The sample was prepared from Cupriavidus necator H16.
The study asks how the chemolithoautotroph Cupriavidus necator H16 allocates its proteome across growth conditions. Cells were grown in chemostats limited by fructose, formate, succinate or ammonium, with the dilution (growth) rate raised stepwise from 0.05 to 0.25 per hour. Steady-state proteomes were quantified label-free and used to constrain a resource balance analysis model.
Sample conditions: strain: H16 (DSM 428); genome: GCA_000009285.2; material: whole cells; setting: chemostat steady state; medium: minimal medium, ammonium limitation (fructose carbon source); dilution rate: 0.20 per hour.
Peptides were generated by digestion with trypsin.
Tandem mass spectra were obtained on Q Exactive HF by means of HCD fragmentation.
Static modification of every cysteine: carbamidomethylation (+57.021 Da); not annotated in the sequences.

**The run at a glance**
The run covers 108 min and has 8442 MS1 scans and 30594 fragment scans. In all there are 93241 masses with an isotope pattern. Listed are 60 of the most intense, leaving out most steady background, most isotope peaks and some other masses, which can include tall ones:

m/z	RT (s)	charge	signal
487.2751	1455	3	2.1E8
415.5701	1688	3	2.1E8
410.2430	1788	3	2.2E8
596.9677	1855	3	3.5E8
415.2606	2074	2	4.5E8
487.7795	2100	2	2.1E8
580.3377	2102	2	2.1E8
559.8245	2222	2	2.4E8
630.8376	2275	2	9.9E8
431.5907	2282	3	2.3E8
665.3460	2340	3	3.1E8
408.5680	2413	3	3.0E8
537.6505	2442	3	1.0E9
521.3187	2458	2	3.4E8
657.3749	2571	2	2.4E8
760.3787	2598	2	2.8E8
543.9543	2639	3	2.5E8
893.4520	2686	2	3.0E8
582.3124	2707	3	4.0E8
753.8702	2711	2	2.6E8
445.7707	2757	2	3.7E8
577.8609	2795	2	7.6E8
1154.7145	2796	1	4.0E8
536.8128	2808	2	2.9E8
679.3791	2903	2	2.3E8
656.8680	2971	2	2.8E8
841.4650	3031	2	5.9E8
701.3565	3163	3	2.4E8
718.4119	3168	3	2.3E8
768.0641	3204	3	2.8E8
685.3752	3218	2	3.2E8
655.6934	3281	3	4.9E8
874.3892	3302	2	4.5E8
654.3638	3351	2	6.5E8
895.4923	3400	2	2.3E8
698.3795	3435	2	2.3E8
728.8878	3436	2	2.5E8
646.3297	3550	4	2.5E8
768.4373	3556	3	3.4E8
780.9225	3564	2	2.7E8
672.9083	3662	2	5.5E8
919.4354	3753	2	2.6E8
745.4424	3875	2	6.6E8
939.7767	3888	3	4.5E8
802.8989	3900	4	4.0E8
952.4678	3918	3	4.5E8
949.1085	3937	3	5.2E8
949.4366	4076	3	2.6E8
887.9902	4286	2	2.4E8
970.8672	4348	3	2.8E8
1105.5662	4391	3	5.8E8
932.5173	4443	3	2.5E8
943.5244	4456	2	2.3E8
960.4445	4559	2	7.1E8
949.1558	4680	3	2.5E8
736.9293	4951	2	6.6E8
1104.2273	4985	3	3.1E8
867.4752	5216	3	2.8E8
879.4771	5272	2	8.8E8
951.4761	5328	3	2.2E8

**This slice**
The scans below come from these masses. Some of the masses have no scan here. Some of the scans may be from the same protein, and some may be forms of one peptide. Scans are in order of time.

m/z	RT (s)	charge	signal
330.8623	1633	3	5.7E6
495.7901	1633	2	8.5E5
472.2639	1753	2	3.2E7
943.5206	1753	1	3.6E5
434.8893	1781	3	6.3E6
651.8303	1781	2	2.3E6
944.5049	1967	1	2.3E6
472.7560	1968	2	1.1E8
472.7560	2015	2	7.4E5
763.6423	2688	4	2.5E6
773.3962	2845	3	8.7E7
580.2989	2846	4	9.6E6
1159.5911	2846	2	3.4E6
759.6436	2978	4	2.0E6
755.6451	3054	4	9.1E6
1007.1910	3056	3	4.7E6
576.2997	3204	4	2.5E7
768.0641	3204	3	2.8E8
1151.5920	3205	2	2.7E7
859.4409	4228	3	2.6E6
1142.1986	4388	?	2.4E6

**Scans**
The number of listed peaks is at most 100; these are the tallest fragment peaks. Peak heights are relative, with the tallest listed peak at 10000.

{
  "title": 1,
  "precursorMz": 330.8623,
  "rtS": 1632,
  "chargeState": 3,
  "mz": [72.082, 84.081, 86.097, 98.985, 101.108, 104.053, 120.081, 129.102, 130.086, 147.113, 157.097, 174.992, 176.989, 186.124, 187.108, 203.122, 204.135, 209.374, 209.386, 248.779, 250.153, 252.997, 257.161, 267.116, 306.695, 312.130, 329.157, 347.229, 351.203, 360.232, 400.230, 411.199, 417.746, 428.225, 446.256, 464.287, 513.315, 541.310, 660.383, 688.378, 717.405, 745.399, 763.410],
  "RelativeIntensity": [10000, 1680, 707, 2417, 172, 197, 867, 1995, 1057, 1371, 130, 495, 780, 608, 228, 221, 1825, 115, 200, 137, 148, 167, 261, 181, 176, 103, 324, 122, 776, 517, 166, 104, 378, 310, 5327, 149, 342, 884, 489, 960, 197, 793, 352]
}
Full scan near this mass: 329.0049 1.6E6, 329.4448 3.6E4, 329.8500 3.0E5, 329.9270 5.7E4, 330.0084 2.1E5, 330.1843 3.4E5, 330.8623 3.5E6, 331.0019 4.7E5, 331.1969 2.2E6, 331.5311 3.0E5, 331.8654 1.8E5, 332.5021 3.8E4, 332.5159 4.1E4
Assignment: VGDRVLFGK
How sure: 0.99
Protein: Co-chaperonin GroES (groES, Q0KDR8)
Assigned peaks: 147.113 (y1), 204.135 (y2), 351.203 (y3), 464.287 (y4), 360.232 (y6++), 417.746 (y7++), 446.256 (y8++), 157.097 (b2), 428.225 (b4), 130.086 (y1-NH3), 186.124 (y2-H2O), 187.108 (y2-NH3), 411.199 (b4-NH3), 129.102 (a2), 400.230 (a4), 329.157 (int(GDR)), 72.082 (V immonium), 84.081 (K-NH3 immonium), 86.097 (L/I immonium), 101.108 (K immonium), 120.081 (F immonium)

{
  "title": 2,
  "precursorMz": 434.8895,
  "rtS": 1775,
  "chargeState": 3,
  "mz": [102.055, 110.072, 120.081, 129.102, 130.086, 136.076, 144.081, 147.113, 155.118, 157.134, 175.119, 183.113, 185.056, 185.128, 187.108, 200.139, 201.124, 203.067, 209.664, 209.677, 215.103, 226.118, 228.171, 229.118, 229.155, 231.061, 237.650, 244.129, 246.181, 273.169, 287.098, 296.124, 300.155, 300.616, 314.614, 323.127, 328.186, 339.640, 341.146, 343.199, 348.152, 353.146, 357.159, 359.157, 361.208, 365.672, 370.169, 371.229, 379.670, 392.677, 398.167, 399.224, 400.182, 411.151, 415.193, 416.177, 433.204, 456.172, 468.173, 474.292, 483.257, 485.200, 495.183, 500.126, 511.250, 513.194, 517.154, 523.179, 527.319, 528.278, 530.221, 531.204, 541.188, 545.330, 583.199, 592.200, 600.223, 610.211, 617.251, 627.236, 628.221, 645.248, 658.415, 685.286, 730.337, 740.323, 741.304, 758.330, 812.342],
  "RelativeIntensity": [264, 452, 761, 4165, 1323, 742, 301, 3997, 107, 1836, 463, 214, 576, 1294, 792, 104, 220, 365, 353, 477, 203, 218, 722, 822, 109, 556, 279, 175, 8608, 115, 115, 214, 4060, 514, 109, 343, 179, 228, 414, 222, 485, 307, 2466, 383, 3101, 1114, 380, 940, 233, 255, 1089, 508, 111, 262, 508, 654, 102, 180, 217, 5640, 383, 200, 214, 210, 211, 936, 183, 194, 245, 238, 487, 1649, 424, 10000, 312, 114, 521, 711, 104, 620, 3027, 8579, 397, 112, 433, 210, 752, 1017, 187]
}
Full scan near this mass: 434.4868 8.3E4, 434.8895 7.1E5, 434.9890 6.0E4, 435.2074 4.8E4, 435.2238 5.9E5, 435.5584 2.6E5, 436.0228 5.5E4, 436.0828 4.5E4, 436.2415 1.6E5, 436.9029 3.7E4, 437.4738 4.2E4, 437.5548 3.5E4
Assignment: DDKGN[+0.9840]NIALDVK
How sure: 0.80
Other contenders: DDKGNN[+0.9840]IALDVK - 0.20
These differ only in where the modification sits.
Protein: Co-chaperonin GroES (groES, Q0KDR8)
Assigned peaks (first sequence): 147.113 (y1), 246.181 (y2), 361.208 (y3), 474.292 (y4), 237.650 (y4++), 545.330 (y5), 273.169 (y5++), 658.415 (y6), 231.061 (b2), 359.157 (b3), 416.177 (b4), 531.204 (b5), 645.248 (b6), 323.127 (b6++), 758.330 (b7), 379.670 (b7++), 129.102 (y1-H2O), 130.086 (y1-NH3), 228.171 (y2-H2O), 229.155 (y2-NH3), 343.199 (y3-H2O), 527.319 (y5-H2O), 341.146 (b3-H2O), 398.167 (b4-H2O), 513.194 (b5-H2O), 627.236 (b6-H2O), 628.221 (b6-NH3), 314.614 (b6-NH3++), 740.323 (b7-H2O), 741.304 (b7-NH3), 812.342 (b8-NH3), 203.067 (a2), 617.251 (a6), 730.337 (a7), 157.134 (int(IA-CO)), 185.128 (int(IA)), 187.108 (int(DV-CO)), 201.124 (int(LD-CO)), 215.103 (int(DV)), 229.118 (int(LD)), 244.129 (int(DK)), 287.098 (int(GN[+0.9840]N)), 300.155 (int(ALD)), 328.186 (int(LDV)), 399.224 (int(ALDV)), 400.182 (int(GN[+0.9840]NI)), 415.193 (int(KGN[+0.9840]N))

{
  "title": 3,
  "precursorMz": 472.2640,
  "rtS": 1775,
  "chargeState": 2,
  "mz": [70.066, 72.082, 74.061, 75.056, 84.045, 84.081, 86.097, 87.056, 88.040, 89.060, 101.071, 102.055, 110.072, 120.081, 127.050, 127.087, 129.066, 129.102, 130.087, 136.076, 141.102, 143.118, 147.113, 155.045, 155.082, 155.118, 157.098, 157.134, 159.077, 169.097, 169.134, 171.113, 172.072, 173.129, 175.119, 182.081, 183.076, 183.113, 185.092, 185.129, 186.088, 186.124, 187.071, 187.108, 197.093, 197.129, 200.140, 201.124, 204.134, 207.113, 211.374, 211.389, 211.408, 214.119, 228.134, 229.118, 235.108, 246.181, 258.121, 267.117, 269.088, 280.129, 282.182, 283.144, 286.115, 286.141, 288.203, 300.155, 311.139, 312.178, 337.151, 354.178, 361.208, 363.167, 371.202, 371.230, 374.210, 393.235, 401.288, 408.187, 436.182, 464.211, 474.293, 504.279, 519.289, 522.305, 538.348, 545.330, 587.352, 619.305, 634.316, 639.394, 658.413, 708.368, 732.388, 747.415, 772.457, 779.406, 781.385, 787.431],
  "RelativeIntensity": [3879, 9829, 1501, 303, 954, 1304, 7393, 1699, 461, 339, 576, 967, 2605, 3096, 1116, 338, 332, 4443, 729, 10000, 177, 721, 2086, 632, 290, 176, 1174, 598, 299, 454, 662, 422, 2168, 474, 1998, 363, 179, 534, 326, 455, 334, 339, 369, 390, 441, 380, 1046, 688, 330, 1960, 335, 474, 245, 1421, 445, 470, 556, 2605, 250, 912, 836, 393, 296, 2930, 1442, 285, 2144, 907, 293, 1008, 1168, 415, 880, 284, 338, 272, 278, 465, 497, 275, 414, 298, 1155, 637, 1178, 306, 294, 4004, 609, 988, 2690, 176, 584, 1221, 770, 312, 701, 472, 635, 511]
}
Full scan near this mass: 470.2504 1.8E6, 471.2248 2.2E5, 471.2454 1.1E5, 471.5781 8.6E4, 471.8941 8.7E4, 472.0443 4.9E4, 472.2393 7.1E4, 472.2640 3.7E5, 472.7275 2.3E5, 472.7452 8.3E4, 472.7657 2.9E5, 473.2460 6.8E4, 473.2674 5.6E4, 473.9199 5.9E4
Assignment: GNNIALDVK
How sure: 0.99
Protein: Co-chaperonin GroES (groES, Q0KDR8)
Assigned peaks: 147.113 (y1), 246.181 (y2), 361.208 (y3), 474.293 (y4), 545.330 (y5), 658.413 (y6), 772.457 (y7), 172.072 (b2), 286.115 (b3), 129.102 (y1-H2O), 130.087 (y1-NH3), 155.045 (b2-NH3), 269.088 (b3-NH3), 779.406 (b8-H2O), 258.121 (a3), 300.155 (int(ALD)), 72.082 (V immonium), 84.081 (K-NH3 immonium), 86.097 (L/I immonium), 87.056 (N immonium), 88.040 (D immonium)

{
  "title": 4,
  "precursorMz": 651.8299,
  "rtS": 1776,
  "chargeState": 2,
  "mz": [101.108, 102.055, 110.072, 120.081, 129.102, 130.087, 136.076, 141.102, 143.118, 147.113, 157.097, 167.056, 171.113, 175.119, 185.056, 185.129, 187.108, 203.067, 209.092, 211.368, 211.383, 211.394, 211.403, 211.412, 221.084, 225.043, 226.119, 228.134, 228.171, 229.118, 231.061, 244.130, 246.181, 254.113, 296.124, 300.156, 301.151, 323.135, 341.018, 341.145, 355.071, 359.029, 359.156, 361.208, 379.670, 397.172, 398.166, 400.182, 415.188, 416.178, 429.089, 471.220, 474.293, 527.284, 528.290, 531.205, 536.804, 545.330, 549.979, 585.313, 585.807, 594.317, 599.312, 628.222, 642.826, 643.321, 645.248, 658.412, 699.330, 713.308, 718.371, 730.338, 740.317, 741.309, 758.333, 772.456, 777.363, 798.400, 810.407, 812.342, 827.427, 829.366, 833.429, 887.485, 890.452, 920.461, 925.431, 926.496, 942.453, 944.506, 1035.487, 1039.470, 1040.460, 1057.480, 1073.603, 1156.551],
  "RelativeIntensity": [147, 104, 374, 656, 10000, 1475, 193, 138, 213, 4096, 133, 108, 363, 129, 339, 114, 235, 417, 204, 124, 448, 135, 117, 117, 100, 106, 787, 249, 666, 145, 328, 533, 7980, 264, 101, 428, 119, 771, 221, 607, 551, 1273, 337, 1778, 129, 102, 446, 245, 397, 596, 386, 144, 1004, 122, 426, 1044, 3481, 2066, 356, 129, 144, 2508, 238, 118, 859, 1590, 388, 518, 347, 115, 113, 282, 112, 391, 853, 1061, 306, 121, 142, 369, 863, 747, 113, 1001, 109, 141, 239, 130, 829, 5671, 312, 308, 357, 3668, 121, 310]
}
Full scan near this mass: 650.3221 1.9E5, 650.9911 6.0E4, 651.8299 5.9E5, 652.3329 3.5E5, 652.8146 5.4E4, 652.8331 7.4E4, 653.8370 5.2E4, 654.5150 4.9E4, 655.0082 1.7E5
Relative to scan 3, this peptide measures about 359.13 Da heavier. Recurring here: scan 3's y1, y2, y3, y4, y5, y6 and y7. Moved by the same mass: that scan's b2 to 531.205 (b5 here), b3 to 645.248 (b6 here).
Assignment: DDKGN[+0.9840]NIALDVK
How sure: 0.99
Protein: Co-chaperonin GroES (groES, Q0KDR8)
Assigned peaks: 147.113 (y1), 246.181 (y2), 361.208 (y3), 474.293 (y4), 545.330 (y5), 658.412 (y6), 772.456 (y7), 887.485 (y8), 944.506 (y9), 536.804 (y10++), 594.317 (y11++), 231.061 (b2), 359.156 (b3), 416.178 (b4), 531.205 (b5), 645.248 (b6), 758.333 (b7), 379.670 (b7++), 829.366 (b8), 415.188 (b8++), 942.453 (b9), 1057.480 (b10), 1156.551 (b11), 129.102 (y1-H2O), 130.087 (y1-NH3), 228.171 (y2-H2O), 926.496 (y9-H2O), 528.290 (y10-NH3++), 585.313 (y11-H2O++), 585.807 (y11-NH3++), 341.145 (b3-H2O), 398.166 (b4-H2O), 628.222 (b6-NH3), 740.317 (b7-H2O), 741.309 (b7-NH3), 812.342 (b8-NH3), 925.431 (b9-NH3), 1039.470 (b10-H2O), 1040.460 (b10-NH3), 203.067 (a2), 730.338 (a7), 642.826 (precursor-H2O++), 643.321 (precursor-NH3++), 185.129 (int(IA)), 228.134 (int(NI)), 229.118 (int(LD)), 244.130 (int(DK)), 300.156 (int(ALD)), 301.151 (int(DKG)), 400.182 (int(GN[+0.9840]NI)), 101.108 (K immonium)

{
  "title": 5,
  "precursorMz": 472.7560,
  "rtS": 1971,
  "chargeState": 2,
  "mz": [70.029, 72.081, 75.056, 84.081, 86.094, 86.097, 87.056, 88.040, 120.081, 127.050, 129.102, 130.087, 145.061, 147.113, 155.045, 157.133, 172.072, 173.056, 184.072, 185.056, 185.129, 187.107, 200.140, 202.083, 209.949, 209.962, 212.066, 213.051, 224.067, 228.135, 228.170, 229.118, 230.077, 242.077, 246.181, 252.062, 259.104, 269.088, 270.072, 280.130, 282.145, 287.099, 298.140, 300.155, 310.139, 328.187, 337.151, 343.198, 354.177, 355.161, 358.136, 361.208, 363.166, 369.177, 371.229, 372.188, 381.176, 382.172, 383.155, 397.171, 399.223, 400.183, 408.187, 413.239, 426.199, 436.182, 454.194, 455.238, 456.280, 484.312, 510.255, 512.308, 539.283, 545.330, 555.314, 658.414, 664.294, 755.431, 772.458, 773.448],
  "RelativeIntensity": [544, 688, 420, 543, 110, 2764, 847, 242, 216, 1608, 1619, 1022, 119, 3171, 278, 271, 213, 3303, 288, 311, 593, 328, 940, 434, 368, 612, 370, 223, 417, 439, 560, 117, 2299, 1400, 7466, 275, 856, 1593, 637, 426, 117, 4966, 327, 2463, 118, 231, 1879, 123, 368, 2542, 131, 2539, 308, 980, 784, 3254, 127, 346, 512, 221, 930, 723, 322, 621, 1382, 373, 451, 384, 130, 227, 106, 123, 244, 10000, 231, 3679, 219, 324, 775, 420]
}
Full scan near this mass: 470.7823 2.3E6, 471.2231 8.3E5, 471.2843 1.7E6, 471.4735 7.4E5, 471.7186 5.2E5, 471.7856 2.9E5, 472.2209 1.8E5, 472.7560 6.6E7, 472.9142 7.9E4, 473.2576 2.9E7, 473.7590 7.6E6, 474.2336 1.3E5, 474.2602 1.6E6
Against scan 3, this peptide measures about 0.98 Da heavier. The peaks in common include scan 3's y1, y2, y3, y5, y6 and y7. Shifted by that mass: that scan's b2 to 173.056, b3 to 287.099.
Assignment: GN[+0.9840]NIALDVK
How sure: 0.90
Other contenders: GNN[+0.9840]IALDVK - 0.05
These differ only in where the modification sits.
Protein: Co-chaperonin GroES (groES, Q0KDR8)
Assigned peaks (first sequence): 147.113 (y1), 246.181 (y2), 361.208 (y3), 545.330 (y5), 658.414 (y6), 772.458 (y7), 173.056 (b2), 287.099 (b3), 400.183 (b4), 129.102 (y1-H2O), 130.087 (y1-NH3), 228.170 (y2-H2O), 343.198 (y3-H2O), 456.280 (y4-H2O), 755.431 (y7-NH3), 155.045 (b2-H2O), 269.088 (b3-H2O), 270.072 (b3-NH3), 382.172 (b4-H2O), 383.155 (b4-NH3), 454.194 (b5-NH3), 145.061 (a2), 259.104 (a3), 372.188 (a4), 157.133 (int(IA-CO)), 185.129 (int(IA)), 200.140 (int(NI-CO)), 202.083 (int(N[+0.9840]N-CO)), 228.135 (int(NI)), 229.118 (int(LD)), 230.077 (int(N[+0.9840]N)), 300.155 (int(ALD)), 328.187 (int(LDV)), 399.223 (int(ALDV)), 413.239 (int(IALD)), 72.081 (V immonium), 84.081 (K-NH3 immonium), 86.097 (L/I immonium), 87.056 (N immonium), 88.040 (D immonium)

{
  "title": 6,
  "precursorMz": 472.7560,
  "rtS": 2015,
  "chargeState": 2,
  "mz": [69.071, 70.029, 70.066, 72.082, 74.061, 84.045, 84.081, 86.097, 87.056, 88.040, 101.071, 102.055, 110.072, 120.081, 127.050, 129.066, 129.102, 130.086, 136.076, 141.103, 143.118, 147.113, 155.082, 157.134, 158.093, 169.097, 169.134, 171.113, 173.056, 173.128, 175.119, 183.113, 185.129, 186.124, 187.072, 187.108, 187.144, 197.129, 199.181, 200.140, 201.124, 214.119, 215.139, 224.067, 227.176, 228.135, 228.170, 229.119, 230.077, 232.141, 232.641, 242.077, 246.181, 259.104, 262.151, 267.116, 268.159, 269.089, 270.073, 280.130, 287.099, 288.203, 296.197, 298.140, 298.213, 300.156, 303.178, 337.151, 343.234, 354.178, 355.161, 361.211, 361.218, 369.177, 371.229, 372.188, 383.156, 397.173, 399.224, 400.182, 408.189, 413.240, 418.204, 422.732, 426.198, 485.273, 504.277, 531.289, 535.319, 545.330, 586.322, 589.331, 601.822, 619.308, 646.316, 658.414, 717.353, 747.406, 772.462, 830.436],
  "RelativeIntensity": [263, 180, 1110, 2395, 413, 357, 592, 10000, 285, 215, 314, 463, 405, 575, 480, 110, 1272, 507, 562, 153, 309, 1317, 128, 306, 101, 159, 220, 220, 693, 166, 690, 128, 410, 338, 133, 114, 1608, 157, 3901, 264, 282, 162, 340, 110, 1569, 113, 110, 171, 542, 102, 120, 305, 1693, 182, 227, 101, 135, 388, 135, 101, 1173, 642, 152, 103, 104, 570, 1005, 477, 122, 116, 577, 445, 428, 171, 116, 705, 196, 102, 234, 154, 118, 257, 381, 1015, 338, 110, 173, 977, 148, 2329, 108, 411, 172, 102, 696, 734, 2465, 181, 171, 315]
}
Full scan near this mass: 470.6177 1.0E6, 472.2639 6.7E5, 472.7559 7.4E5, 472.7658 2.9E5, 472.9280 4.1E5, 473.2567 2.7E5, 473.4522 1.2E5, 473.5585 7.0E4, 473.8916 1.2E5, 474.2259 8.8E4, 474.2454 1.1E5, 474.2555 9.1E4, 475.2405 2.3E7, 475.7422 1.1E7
Same precursor as scan 5. The peaks in common include scan 5's b3, b4, y1, y2, y3, y5, y6 and y7.
Assignment: GN[+0.9840]NIALDVK
How sure: 0.98
Protein: Co-chaperonin GroES (groES, Q0KDR8)
Assigned peaks: 147.113 (y1), 246.181 (y2), 361.211 (y3), 545.330 (y5), 658.414 (y6), 772.462 (y7), 173.056 (b2), 287.099 (b3), 400.182 (b4), 129.102 (y1-H2O), 130.086 (y1-NH3), 228.170 (y2-H2O), 269.089 (b3-H2O), 270.073 (b3-NH3), 383.156 (b4-NH3), 259.104 (a3), 372.188 (a4), 298.213 (int(IAL)), 300.156 (int(ALD)), 399.224 (int(ALDV)), 413.240 (int(IALD)), 72.082 (V immonium), 84.081 (K-NH3 immonium), 86.097 (L/I immonium), 87.056 (N immonium), 88.040 (D immonium)

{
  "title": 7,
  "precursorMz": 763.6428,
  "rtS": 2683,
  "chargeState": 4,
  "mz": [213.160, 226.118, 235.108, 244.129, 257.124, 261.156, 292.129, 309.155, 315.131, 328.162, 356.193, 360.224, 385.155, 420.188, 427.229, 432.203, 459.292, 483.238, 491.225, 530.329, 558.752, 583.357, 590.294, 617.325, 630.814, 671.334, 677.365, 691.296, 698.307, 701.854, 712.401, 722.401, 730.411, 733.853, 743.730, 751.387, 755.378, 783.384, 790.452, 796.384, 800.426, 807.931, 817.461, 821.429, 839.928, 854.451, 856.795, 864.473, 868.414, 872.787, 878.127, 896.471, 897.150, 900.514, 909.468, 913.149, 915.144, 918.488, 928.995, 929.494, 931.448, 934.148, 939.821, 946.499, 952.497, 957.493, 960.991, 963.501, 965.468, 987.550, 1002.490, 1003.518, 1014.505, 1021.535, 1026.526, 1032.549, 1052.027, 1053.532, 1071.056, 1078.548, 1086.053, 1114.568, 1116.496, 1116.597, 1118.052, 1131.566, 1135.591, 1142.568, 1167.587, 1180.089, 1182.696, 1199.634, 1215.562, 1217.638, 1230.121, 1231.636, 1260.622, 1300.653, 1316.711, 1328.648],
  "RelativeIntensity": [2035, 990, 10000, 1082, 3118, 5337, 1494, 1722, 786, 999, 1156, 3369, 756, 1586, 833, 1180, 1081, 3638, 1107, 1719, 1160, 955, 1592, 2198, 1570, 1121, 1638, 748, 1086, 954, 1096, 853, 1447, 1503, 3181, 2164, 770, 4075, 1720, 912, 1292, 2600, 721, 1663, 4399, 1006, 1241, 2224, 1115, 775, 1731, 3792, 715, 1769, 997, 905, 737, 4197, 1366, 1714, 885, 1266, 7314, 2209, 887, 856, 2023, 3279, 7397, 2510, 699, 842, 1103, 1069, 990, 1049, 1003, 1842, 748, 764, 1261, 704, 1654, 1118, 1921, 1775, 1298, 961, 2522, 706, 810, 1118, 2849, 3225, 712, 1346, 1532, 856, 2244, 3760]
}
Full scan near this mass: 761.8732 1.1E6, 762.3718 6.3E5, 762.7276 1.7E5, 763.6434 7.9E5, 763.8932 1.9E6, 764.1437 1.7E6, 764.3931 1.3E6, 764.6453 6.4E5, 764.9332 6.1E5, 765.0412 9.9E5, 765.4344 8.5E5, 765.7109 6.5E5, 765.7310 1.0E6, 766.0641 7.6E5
Assignment: YAGQAVKVEGQELLVM[+15.9949]REEDIM[+15.9949]AVVNK
How sure: 0.99
Protein: Co-chaperonin GroES (groES, Q0KDR8)
Assigned peaks: 261.156 (y2), 360.224 (y3), 459.292 (y4), 530.329 (y5), 677.365 (y6), 790.452 (y7), 733.853 (y12++), 783.384 (y13++), 839.928 (y14++), 896.471 (y15++), 960.991 (y16++), 1053.532 (y18++), 1118.052 (y19++), 1167.587 (y20++), 1231.636 (y21++), 821.429 (y21+++), 854.451 (y22+++), 878.127 (y23+++), 939.821 (y25+++), 963.501 (y26+++), 235.108 (b2), 292.129 (b3), 420.188 (b4), 491.225 (b5), 590.294 (b6), 817.461 (b8), 946.499 (b9), 1003.518 (b10), 1260.622 (b12), 630.814 (b12++), 244.129 (y2-NH3), 701.854 (y12-CH4SO++), 751.387 (y13-CH4SO++), 807.931 (y14-CH4SO++), 864.473 (y15-CH4SO++), 928.995 (y16-CH4SO++), 1021.535 (y18-CH4SO++), 1086.053 (y19-CH4SO++), 1135.591 (y20-CH4SO++), 1199.634 (y21-CH4SO++), 800.426 (b8-NH3), 213.160 (int(LV)), 257.124 (int(AGQ)), 315.131 (int(EGQ)), 328.162 (int(AGQA)), 356.193 (int(GQAV)), 929.494 (y16-CH4SO++ isotope)

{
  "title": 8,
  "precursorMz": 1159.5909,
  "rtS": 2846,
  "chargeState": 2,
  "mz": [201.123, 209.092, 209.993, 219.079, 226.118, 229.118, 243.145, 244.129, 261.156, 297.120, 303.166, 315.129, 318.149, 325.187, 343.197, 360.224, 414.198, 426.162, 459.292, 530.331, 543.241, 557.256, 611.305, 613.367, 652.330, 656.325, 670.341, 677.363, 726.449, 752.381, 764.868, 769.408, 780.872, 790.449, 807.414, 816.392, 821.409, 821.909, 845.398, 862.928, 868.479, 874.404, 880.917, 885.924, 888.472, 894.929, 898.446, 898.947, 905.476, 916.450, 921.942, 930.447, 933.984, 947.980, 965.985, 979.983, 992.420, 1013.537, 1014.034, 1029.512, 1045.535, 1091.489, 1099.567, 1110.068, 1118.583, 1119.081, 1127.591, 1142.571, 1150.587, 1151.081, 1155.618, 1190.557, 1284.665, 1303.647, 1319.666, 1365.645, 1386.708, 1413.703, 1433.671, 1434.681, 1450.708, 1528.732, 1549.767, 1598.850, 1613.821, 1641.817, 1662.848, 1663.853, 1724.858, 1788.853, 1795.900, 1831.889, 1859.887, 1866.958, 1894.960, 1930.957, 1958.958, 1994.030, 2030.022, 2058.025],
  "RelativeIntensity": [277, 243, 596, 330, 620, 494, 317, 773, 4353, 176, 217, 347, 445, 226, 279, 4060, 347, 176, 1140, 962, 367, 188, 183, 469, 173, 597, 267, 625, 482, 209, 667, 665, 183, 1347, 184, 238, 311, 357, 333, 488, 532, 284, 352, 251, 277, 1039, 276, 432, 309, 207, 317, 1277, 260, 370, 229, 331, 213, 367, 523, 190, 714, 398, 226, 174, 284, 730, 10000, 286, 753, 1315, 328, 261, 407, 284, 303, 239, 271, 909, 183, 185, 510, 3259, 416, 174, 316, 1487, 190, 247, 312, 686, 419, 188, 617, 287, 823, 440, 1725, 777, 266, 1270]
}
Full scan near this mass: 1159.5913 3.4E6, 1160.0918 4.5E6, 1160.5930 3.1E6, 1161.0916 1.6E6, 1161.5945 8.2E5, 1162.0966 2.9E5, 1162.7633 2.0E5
Relative to scan 7, the neutral mass is about 733.37 Da lighter. The peaks in common include that scan's y2, y3, y4, y5, y6 and y7.
Assignment: VEGQELLVMREEDIM[+15.9949]AVVNK
How sure: 0.99
Protein: Co-chaperonin GroES (groES, Q0KDR8)
Assigned peaks: 261.156 (y2), 360.224 (y3), 459.292 (y4), 530.331 (y5), 677.363 (y6), 790.449 (y7), 905.476 (y8), 1319.666 (y11), 1450.708 (y12), 1549.767 (y13), 1662.848 (y14), 888.472 (y15++), 1045.535 (y18++), 229.118 (b2), 414.198 (b4), 543.241 (b5), 656.325 (b6), 769.408 (b7), 868.479 (b8), 1155.618 (b10), 1284.665 (b11), 1413.703 (b12), 1528.732 (b13), 764.868 (b13++), 1641.817 (b14), 821.409 (b14++), 1788.853 (b15), 894.929 (b15++), 1859.887 (b16), 930.447 (b16++), 1958.958 (b17), 979.983 (b17++), 2058.025 (b18), 1029.512 (b18++), 243.145 (y2-H2O), 244.129 (y2-NH3), 343.197 (y3-NH3), 613.367 (y6-CH4SO), 726.449 (y7-CH4SO), 1099.567 (y10-CH4SO), 1386.708 (y12-CH4SO), 1433.671 (y12-NH3), 1598.850 (y14-CH4SO), 1013.537 (y18-CH4SO++), 752.381 (b7-NH3), 1724.858 (b15-CH4SO), 885.924 (b15-H2O++), 1795.900 (b16-CH4SO), 921.942 (b16-NH3++), 1894.960 (b17-CH4SO), 1994.030 (b18-CH4SO), 201.123 (a2), 1613.821 (a14), 1831.889 (a16), 1930.957 (a17), 2030.022 (a18), 1127.591 (precursor-CH4SO++), 1150.587 (precursor-H2O++), 1151.081 (precursor-NH3++), 219.079 (int(M[+15.9949]A)), 297.120 (int(EGQ-H2O)), 315.129 (int(EGQ)), 318.149 (int(M[+15.9949]AV)), 821.909 (b14++ isotope), 1014.034 (y18-CH4SO++ isotope), 1434.681 (y12-NH3 isotope), 1663.853 (y14 isotope)

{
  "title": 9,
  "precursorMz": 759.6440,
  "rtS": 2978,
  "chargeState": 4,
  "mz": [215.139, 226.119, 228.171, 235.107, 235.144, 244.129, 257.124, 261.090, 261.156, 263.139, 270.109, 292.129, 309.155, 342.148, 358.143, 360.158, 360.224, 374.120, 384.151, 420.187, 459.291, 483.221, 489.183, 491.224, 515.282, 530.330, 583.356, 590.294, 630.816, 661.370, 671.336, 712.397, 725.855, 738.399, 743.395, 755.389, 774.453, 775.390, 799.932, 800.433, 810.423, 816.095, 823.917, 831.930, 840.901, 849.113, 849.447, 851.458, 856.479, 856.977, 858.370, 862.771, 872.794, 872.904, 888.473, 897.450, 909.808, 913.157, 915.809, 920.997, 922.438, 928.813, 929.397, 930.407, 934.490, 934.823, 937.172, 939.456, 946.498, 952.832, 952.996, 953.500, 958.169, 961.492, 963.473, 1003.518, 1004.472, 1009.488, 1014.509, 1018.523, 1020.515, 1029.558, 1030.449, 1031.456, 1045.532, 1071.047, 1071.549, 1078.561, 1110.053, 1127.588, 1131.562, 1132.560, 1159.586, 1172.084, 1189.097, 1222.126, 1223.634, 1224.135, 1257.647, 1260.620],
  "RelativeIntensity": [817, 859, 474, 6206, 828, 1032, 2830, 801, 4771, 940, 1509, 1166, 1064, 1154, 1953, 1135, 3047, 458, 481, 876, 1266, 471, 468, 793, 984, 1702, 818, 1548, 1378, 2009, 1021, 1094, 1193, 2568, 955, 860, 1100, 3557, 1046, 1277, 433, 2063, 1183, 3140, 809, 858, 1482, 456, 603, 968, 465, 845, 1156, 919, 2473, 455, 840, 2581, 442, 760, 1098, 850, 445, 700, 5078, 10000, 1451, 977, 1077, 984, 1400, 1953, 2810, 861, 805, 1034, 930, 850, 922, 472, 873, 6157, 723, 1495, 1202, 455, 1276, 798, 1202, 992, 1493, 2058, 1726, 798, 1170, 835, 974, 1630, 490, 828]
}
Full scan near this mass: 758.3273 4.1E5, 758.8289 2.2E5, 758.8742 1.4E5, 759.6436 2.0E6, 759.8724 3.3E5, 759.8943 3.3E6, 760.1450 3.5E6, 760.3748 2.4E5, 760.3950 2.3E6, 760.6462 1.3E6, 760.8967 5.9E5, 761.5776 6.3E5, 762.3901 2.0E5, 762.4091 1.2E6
Compared with scan 7, this peptide measures about 16.00 Da lighter. Recurring here: that scan's b9, b10, b12, b12++, y2, y3, y4 and y5. Moved by the same mass, divided by the ion's charge: scan 7's y6 to 661.370, y7 to 774.453, y12++ to 725.855, y13++ to 775.390, y14++ to 831.930.
Assignment: YAGQAVKVEGQELLVM[+15.9949]REEDIMAVVNK
How sure: 0.99
Protein: Co-chaperonin GroES (groES, Q0KDR8)
Assigned peaks: 261.156 (y2), 360.224 (y3), 459.291 (y4), 530.330 (y5), 661.370 (y6), 774.453 (y7), 1018.523 (y9), 725.855 (y12++), 775.390 (y13++), 831.930 (y14++), 888.473 (y15++), 952.996 (y16++), 1045.532 (y18++), 1110.053 (y19++), 1159.586 (y20++), 1223.634 (y21++), 816.095 (y21+++), 849.113 (y22+++), 872.794 (y23+++), 934.490 (y25+++), 958.169 (y26+++), 235.107 (b2), 292.129 (b3), 420.187 (b4), 491.224 (b5), 590.294 (b6), 946.498 (b9), 1003.518 (b10), 1260.620 (b12), 630.816 (b12++), 244.129 (y2-NH3), 743.395 (y13-CH4SO++), 799.932 (y14-CH4SO++), 920.997 (y16-CH4SO++), 1127.588 (y20-CH4SO++), 800.433 (b8-NH3), 755.389 (precursor-NH3++++), 228.171 (int(VK)), 257.124 (int(AGQ)), 360.158 (int(DIM)), 374.120 (int(EED)), 849.447 (y22+++ isotope), 934.823 (y25+++ isotope), 953.500 (y16++ isotope), 1224.135 (y21++ isotope)

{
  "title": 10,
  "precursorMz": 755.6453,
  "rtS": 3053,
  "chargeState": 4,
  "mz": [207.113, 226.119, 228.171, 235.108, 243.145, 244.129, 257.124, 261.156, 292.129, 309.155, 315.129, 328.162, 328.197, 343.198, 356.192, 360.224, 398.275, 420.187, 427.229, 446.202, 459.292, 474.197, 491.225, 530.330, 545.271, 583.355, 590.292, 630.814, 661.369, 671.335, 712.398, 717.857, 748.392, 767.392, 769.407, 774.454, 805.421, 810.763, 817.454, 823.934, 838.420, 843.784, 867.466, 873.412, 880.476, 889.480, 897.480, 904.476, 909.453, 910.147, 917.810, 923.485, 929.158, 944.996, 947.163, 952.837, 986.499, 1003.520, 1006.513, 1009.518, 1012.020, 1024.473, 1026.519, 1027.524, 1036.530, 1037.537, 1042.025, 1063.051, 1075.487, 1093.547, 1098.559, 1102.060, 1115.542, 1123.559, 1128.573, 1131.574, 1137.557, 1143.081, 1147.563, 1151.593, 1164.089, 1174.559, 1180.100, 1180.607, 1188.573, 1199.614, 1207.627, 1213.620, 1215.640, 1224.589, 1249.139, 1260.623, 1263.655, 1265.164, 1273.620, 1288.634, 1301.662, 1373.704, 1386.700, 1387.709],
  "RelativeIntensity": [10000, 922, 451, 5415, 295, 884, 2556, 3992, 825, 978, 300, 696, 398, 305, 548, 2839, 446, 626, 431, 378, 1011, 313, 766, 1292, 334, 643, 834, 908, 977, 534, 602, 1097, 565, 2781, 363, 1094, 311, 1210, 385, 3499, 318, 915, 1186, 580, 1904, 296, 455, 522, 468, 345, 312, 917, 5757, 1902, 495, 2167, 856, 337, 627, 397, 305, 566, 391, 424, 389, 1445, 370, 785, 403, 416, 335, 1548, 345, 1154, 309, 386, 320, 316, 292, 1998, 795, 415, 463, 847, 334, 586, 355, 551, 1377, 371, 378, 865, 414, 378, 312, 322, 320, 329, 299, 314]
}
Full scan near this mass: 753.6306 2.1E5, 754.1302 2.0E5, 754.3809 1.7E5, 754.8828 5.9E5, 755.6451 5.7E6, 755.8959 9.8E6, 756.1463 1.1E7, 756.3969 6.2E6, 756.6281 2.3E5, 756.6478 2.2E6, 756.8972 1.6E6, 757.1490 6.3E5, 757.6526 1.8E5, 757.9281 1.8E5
Compared with scan 9, this peptide measures about 15.99 Da lighter. The peaks in common include scan 9's b12, b12++, y2, y3, y4, y5, y6 and y7. Moved by the same mass, divided by the ion's charge: that scan's y12++ to 717.857, y13++ to 767.392, y14++ to 823.934, y15++ to 880.476, y16++ to 944.996.
Assignment: YAGQAVKVEGQELLVMREEDIMAVVNK
How sure: 0.99
Protein: Co-chaperonin GroES (groES, Q0KDR8)
Assigned peaks: 261.156 (y2), 360.224 (y3), 459.292 (y4), 530.330 (y5), 661.369 (y6), 774.454 (y7), 889.480 (y8), 1147.563 (y10), 717.857 (y12++), 767.392 (y13++), 823.934 (y14++), 880.476 (y15++), 944.996 (y16++), 1037.537 (y18++), 1102.060 (y19++), 1151.593 (y20++), 1215.640 (y21++), 810.763 (y21+++), 1265.164 (y22++), 843.784 (y22+++), 867.466 (y23+++), 910.147 (y24+++), 929.158 (y25+++), 952.837 (y26+++), 235.108 (b2), 292.129 (b3), 420.187 (b4), 491.225 (b5), 590.292 (b6), 817.454 (b8), 1003.520 (b10), 1131.574 (b11), 1260.623 (b12), 630.814 (b12++), 1373.704 (b13), 1123.559 (b20++), 1180.100 (b21++), 243.145 (y2-H2O), 244.129 (y2-NH3), 343.198 (y3-NH3), 1093.547 (y19-NH3++), 1143.081 (y20-NH3++), 474.197 (b5-NH3), 986.499 (b10-NH3), 207.113 (a2), 228.171 (int(VK)), 257.124 (int(AGQ)), 315.129 (int(EGQ)), 328.162 (int(AGQA)), 356.192 (int(GQAV)), 398.275 (int(AVKV)), 1180.607 (b21++ isotope)

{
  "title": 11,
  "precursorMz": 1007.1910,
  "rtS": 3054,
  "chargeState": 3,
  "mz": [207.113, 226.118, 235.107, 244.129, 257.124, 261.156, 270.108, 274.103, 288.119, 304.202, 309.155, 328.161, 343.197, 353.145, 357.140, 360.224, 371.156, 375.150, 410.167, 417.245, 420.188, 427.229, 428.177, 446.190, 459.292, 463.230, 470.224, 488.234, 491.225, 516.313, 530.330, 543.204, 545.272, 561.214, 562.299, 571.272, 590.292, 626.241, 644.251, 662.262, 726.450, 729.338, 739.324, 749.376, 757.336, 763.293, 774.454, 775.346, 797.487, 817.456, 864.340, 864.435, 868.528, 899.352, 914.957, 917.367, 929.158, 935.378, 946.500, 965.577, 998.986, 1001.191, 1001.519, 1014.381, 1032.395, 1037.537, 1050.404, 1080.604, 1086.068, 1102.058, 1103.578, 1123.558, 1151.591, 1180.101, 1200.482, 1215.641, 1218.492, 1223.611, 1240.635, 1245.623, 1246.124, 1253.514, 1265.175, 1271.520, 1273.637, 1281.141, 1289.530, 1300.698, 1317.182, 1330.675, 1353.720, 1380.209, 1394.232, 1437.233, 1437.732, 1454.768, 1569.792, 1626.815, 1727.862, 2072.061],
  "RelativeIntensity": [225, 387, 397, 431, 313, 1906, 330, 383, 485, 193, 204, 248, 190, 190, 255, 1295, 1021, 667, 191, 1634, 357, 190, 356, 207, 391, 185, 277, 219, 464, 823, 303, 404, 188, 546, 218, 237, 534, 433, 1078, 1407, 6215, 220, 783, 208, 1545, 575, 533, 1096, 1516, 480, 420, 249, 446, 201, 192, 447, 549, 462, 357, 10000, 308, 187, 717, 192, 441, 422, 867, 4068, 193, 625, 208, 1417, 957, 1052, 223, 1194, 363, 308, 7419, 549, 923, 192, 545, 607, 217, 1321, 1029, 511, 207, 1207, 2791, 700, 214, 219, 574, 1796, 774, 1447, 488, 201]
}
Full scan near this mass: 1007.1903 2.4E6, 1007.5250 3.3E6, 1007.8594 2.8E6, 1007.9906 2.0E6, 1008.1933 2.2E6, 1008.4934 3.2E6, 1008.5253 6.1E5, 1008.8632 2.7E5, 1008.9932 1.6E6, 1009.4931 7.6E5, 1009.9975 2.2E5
Same neutral mass as scan 10, in a different charge state and at about the same time. The peaks in common include that scan's y5, y7, y18++, y19++, y20++, y21++, y22++ and y25+++.
Assignment: YAGQAVKVEGQELLVMREEDIMAVVNK
How sure: 0.99
Protein: Co-chaperonin GroES (groES, Q0KDR8)
Assigned peaks: 261.156 (y2), 360.224 (y3), 459.292 (y4), 530.330 (y5), 774.454 (y7), 1037.537 (y18++), 1102.058 (y19++), 1151.591 (y20++), 1215.641 (y21++), 1265.175 (y22++), 1300.698 (y23++), 929.158 (y25+++), 235.107 (b2), 420.188 (b4), 491.225 (b5), 590.292 (b6), 817.456 (b8), 946.500 (b9), 1001.519 (b18++), 1123.558 (b20++), 1180.101 (b21++), 1245.623 (b22++), 1281.141 (b23++), 1330.675 (b24++), 1380.209 (b25++), 1437.233 (b26++), 244.129 (y2-NH3), 343.197 (y3-NH3), 207.113 (a2), 463.230 (a5), 562.299 (a6), 1001.191 (precursor-H2O+++), 257.124 (int(AGQ)), 328.161 (int(AGQA)), 1246.124 (b22++ isotope), 1437.732 (b26++ isotope)

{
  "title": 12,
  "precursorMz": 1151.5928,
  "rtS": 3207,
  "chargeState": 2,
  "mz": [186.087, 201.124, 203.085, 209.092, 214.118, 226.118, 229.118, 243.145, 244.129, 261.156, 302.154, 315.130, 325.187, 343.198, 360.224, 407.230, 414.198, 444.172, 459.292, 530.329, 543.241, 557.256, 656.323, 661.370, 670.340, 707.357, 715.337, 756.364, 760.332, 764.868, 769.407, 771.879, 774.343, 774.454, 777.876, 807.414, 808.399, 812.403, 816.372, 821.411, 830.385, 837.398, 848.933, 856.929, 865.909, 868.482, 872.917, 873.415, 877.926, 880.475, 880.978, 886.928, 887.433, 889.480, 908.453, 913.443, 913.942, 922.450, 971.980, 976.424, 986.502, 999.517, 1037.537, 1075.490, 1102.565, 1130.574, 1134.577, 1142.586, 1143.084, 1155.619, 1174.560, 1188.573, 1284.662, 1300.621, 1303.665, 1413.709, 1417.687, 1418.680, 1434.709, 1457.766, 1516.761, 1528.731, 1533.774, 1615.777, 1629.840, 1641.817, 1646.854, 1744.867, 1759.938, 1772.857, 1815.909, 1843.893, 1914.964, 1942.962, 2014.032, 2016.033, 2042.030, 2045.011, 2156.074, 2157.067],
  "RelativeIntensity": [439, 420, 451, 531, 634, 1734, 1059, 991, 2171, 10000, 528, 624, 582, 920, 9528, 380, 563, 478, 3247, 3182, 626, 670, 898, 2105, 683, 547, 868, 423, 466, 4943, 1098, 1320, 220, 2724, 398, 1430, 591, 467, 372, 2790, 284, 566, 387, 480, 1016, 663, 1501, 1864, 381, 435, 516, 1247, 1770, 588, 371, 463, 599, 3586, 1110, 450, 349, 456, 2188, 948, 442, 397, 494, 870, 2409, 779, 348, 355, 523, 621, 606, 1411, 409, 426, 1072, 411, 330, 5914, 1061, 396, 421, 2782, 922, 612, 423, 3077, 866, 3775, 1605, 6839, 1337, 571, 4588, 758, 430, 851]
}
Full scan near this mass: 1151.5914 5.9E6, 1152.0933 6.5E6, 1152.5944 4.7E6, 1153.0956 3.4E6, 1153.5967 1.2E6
Against scan 8, the neutral mass is about 16.00 Da lighter. Recurring here: scan 8's b13, b13++, b14, b14++, y2, y3, y4 and y5. Shifted by that mass, divided by the ion's charge: that scan's b15 to 1772.857, b15++ to 886.928, b16 to 1843.893, b16++ to 922.450, b17 to 1942.962.
Assignment: VEGQELLVMREEDIMAVVNK
How sure: 0.99
Protein: Co-chaperonin GroES (groES, Q0KDR8)
Assigned peaks: 261.156 (y2), 360.224 (y3), 459.292 (y4), 530.329 (y5), 661.370 (y6), 774.454 (y7), 889.480 (y8), 1303.665 (y11), 1434.709 (y12), 1533.774 (y13), 1646.854 (y14), 1759.938 (y15), 880.475 (y15++), 1037.537 (y18++), 229.118 (b2), 414.198 (b4), 543.241 (b5), 656.323 (b6), 769.407 (b7), 868.482 (b8), 999.517 (b9), 1155.619 (b10), 1284.662 (b11), 1413.709 (b12), 707.357 (b12++), 1528.731 (b13), 764.868 (b13++), 1641.817 (b14), 821.411 (b14++), 1772.857 (b15), 886.928 (b15++), 1843.893 (b16), 922.450 (b16++), 1942.962 (b17), 971.980 (b17++), 2042.030 (b18), 2156.074 (b19), 243.145 (y2-H2O), 244.129 (y2-NH3), 343.198 (y3-NH3), 1417.687 (y12-NH3), 1516.761 (y13-NH3), 1629.840 (y14-NH3), 812.403 (b14-H2O++), 877.926 (b15-H2O++), 913.443 (b16-H2O++), 913.942 (b16-NH3++), 201.124 (a2), 1744.867 (a15), 1914.964 (a17), 2014.032 (a18), 1142.586 (precursor-H2O++), 1143.084 (precursor-NH3++), 186.087 (int(GQ)), 203.085 (int(MA)), 214.118 (int(VN)), 302.154 (int(MAV)), 315.130 (int(EGQ)), 444.172 (int(EGQE)), 880.978 (y15++ isotope), 887.433 (b15++ isotope), 1418.680 (y12-NH3 isotope), 2157.067 (b19 isotope)

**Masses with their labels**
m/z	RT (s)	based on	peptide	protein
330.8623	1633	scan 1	VGDRVLFGK	groES
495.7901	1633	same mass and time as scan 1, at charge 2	VGDRVLFGK	groES
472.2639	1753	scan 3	GNNIALDVK	groES
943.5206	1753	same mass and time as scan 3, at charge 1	GNNIALDVK	groES
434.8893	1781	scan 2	DDKGN[+0.9840]NIALDVK (site uncertain)	groES
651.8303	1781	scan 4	DDKGN[+0.9840]NIALDVK	groES
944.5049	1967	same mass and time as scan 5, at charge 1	GN[+0.9840]NIALDVK (site uncertain)	groES
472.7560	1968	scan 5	GN[+0.9840]NIALDVK (site uncertain)	groES
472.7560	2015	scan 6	GN[+0.9840]NIALDVK	groES
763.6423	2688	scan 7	YAGQAVKVEGQELLVM[+15.9949]REEDIM[+15.9949]AVVNK	groES
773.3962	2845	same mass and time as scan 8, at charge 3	VEGQELLVMREEDIM[+15.9949]AVVNK	groES
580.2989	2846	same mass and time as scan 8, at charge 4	VEGQELLVMREEDIM[+15.9949]AVVNK	groES
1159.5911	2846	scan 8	VEGQELLVMREEDIM[+15.9949]AVVNK	groES
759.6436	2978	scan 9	YAGQAVKVEGQELLVM[+15.9949]REEDIMAVVNK	groES
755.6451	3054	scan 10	YAGQAVKVEGQELLVMREEDIMAVVNK	groES
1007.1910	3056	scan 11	YAGQAVKVEGQELLVMREEDIMAVVNK	groES
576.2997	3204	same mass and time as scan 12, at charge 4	VEGQELLVMREEDIMAVVNK	groES
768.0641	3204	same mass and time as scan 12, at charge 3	VEGQELLVMREEDIMAVVNK	groES
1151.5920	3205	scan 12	VEGQELLVMREEDIMAVVNK	groES
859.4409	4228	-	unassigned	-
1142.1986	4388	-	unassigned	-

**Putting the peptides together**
- Scans 1, 2, 3, 4, 5, 6, 7, 8, 9, 10, 11 and 12: 5 peptides of Co-chaperonin GroES (groES, Q0KDR8). These scans cover residues 49-96 of its 96 residues.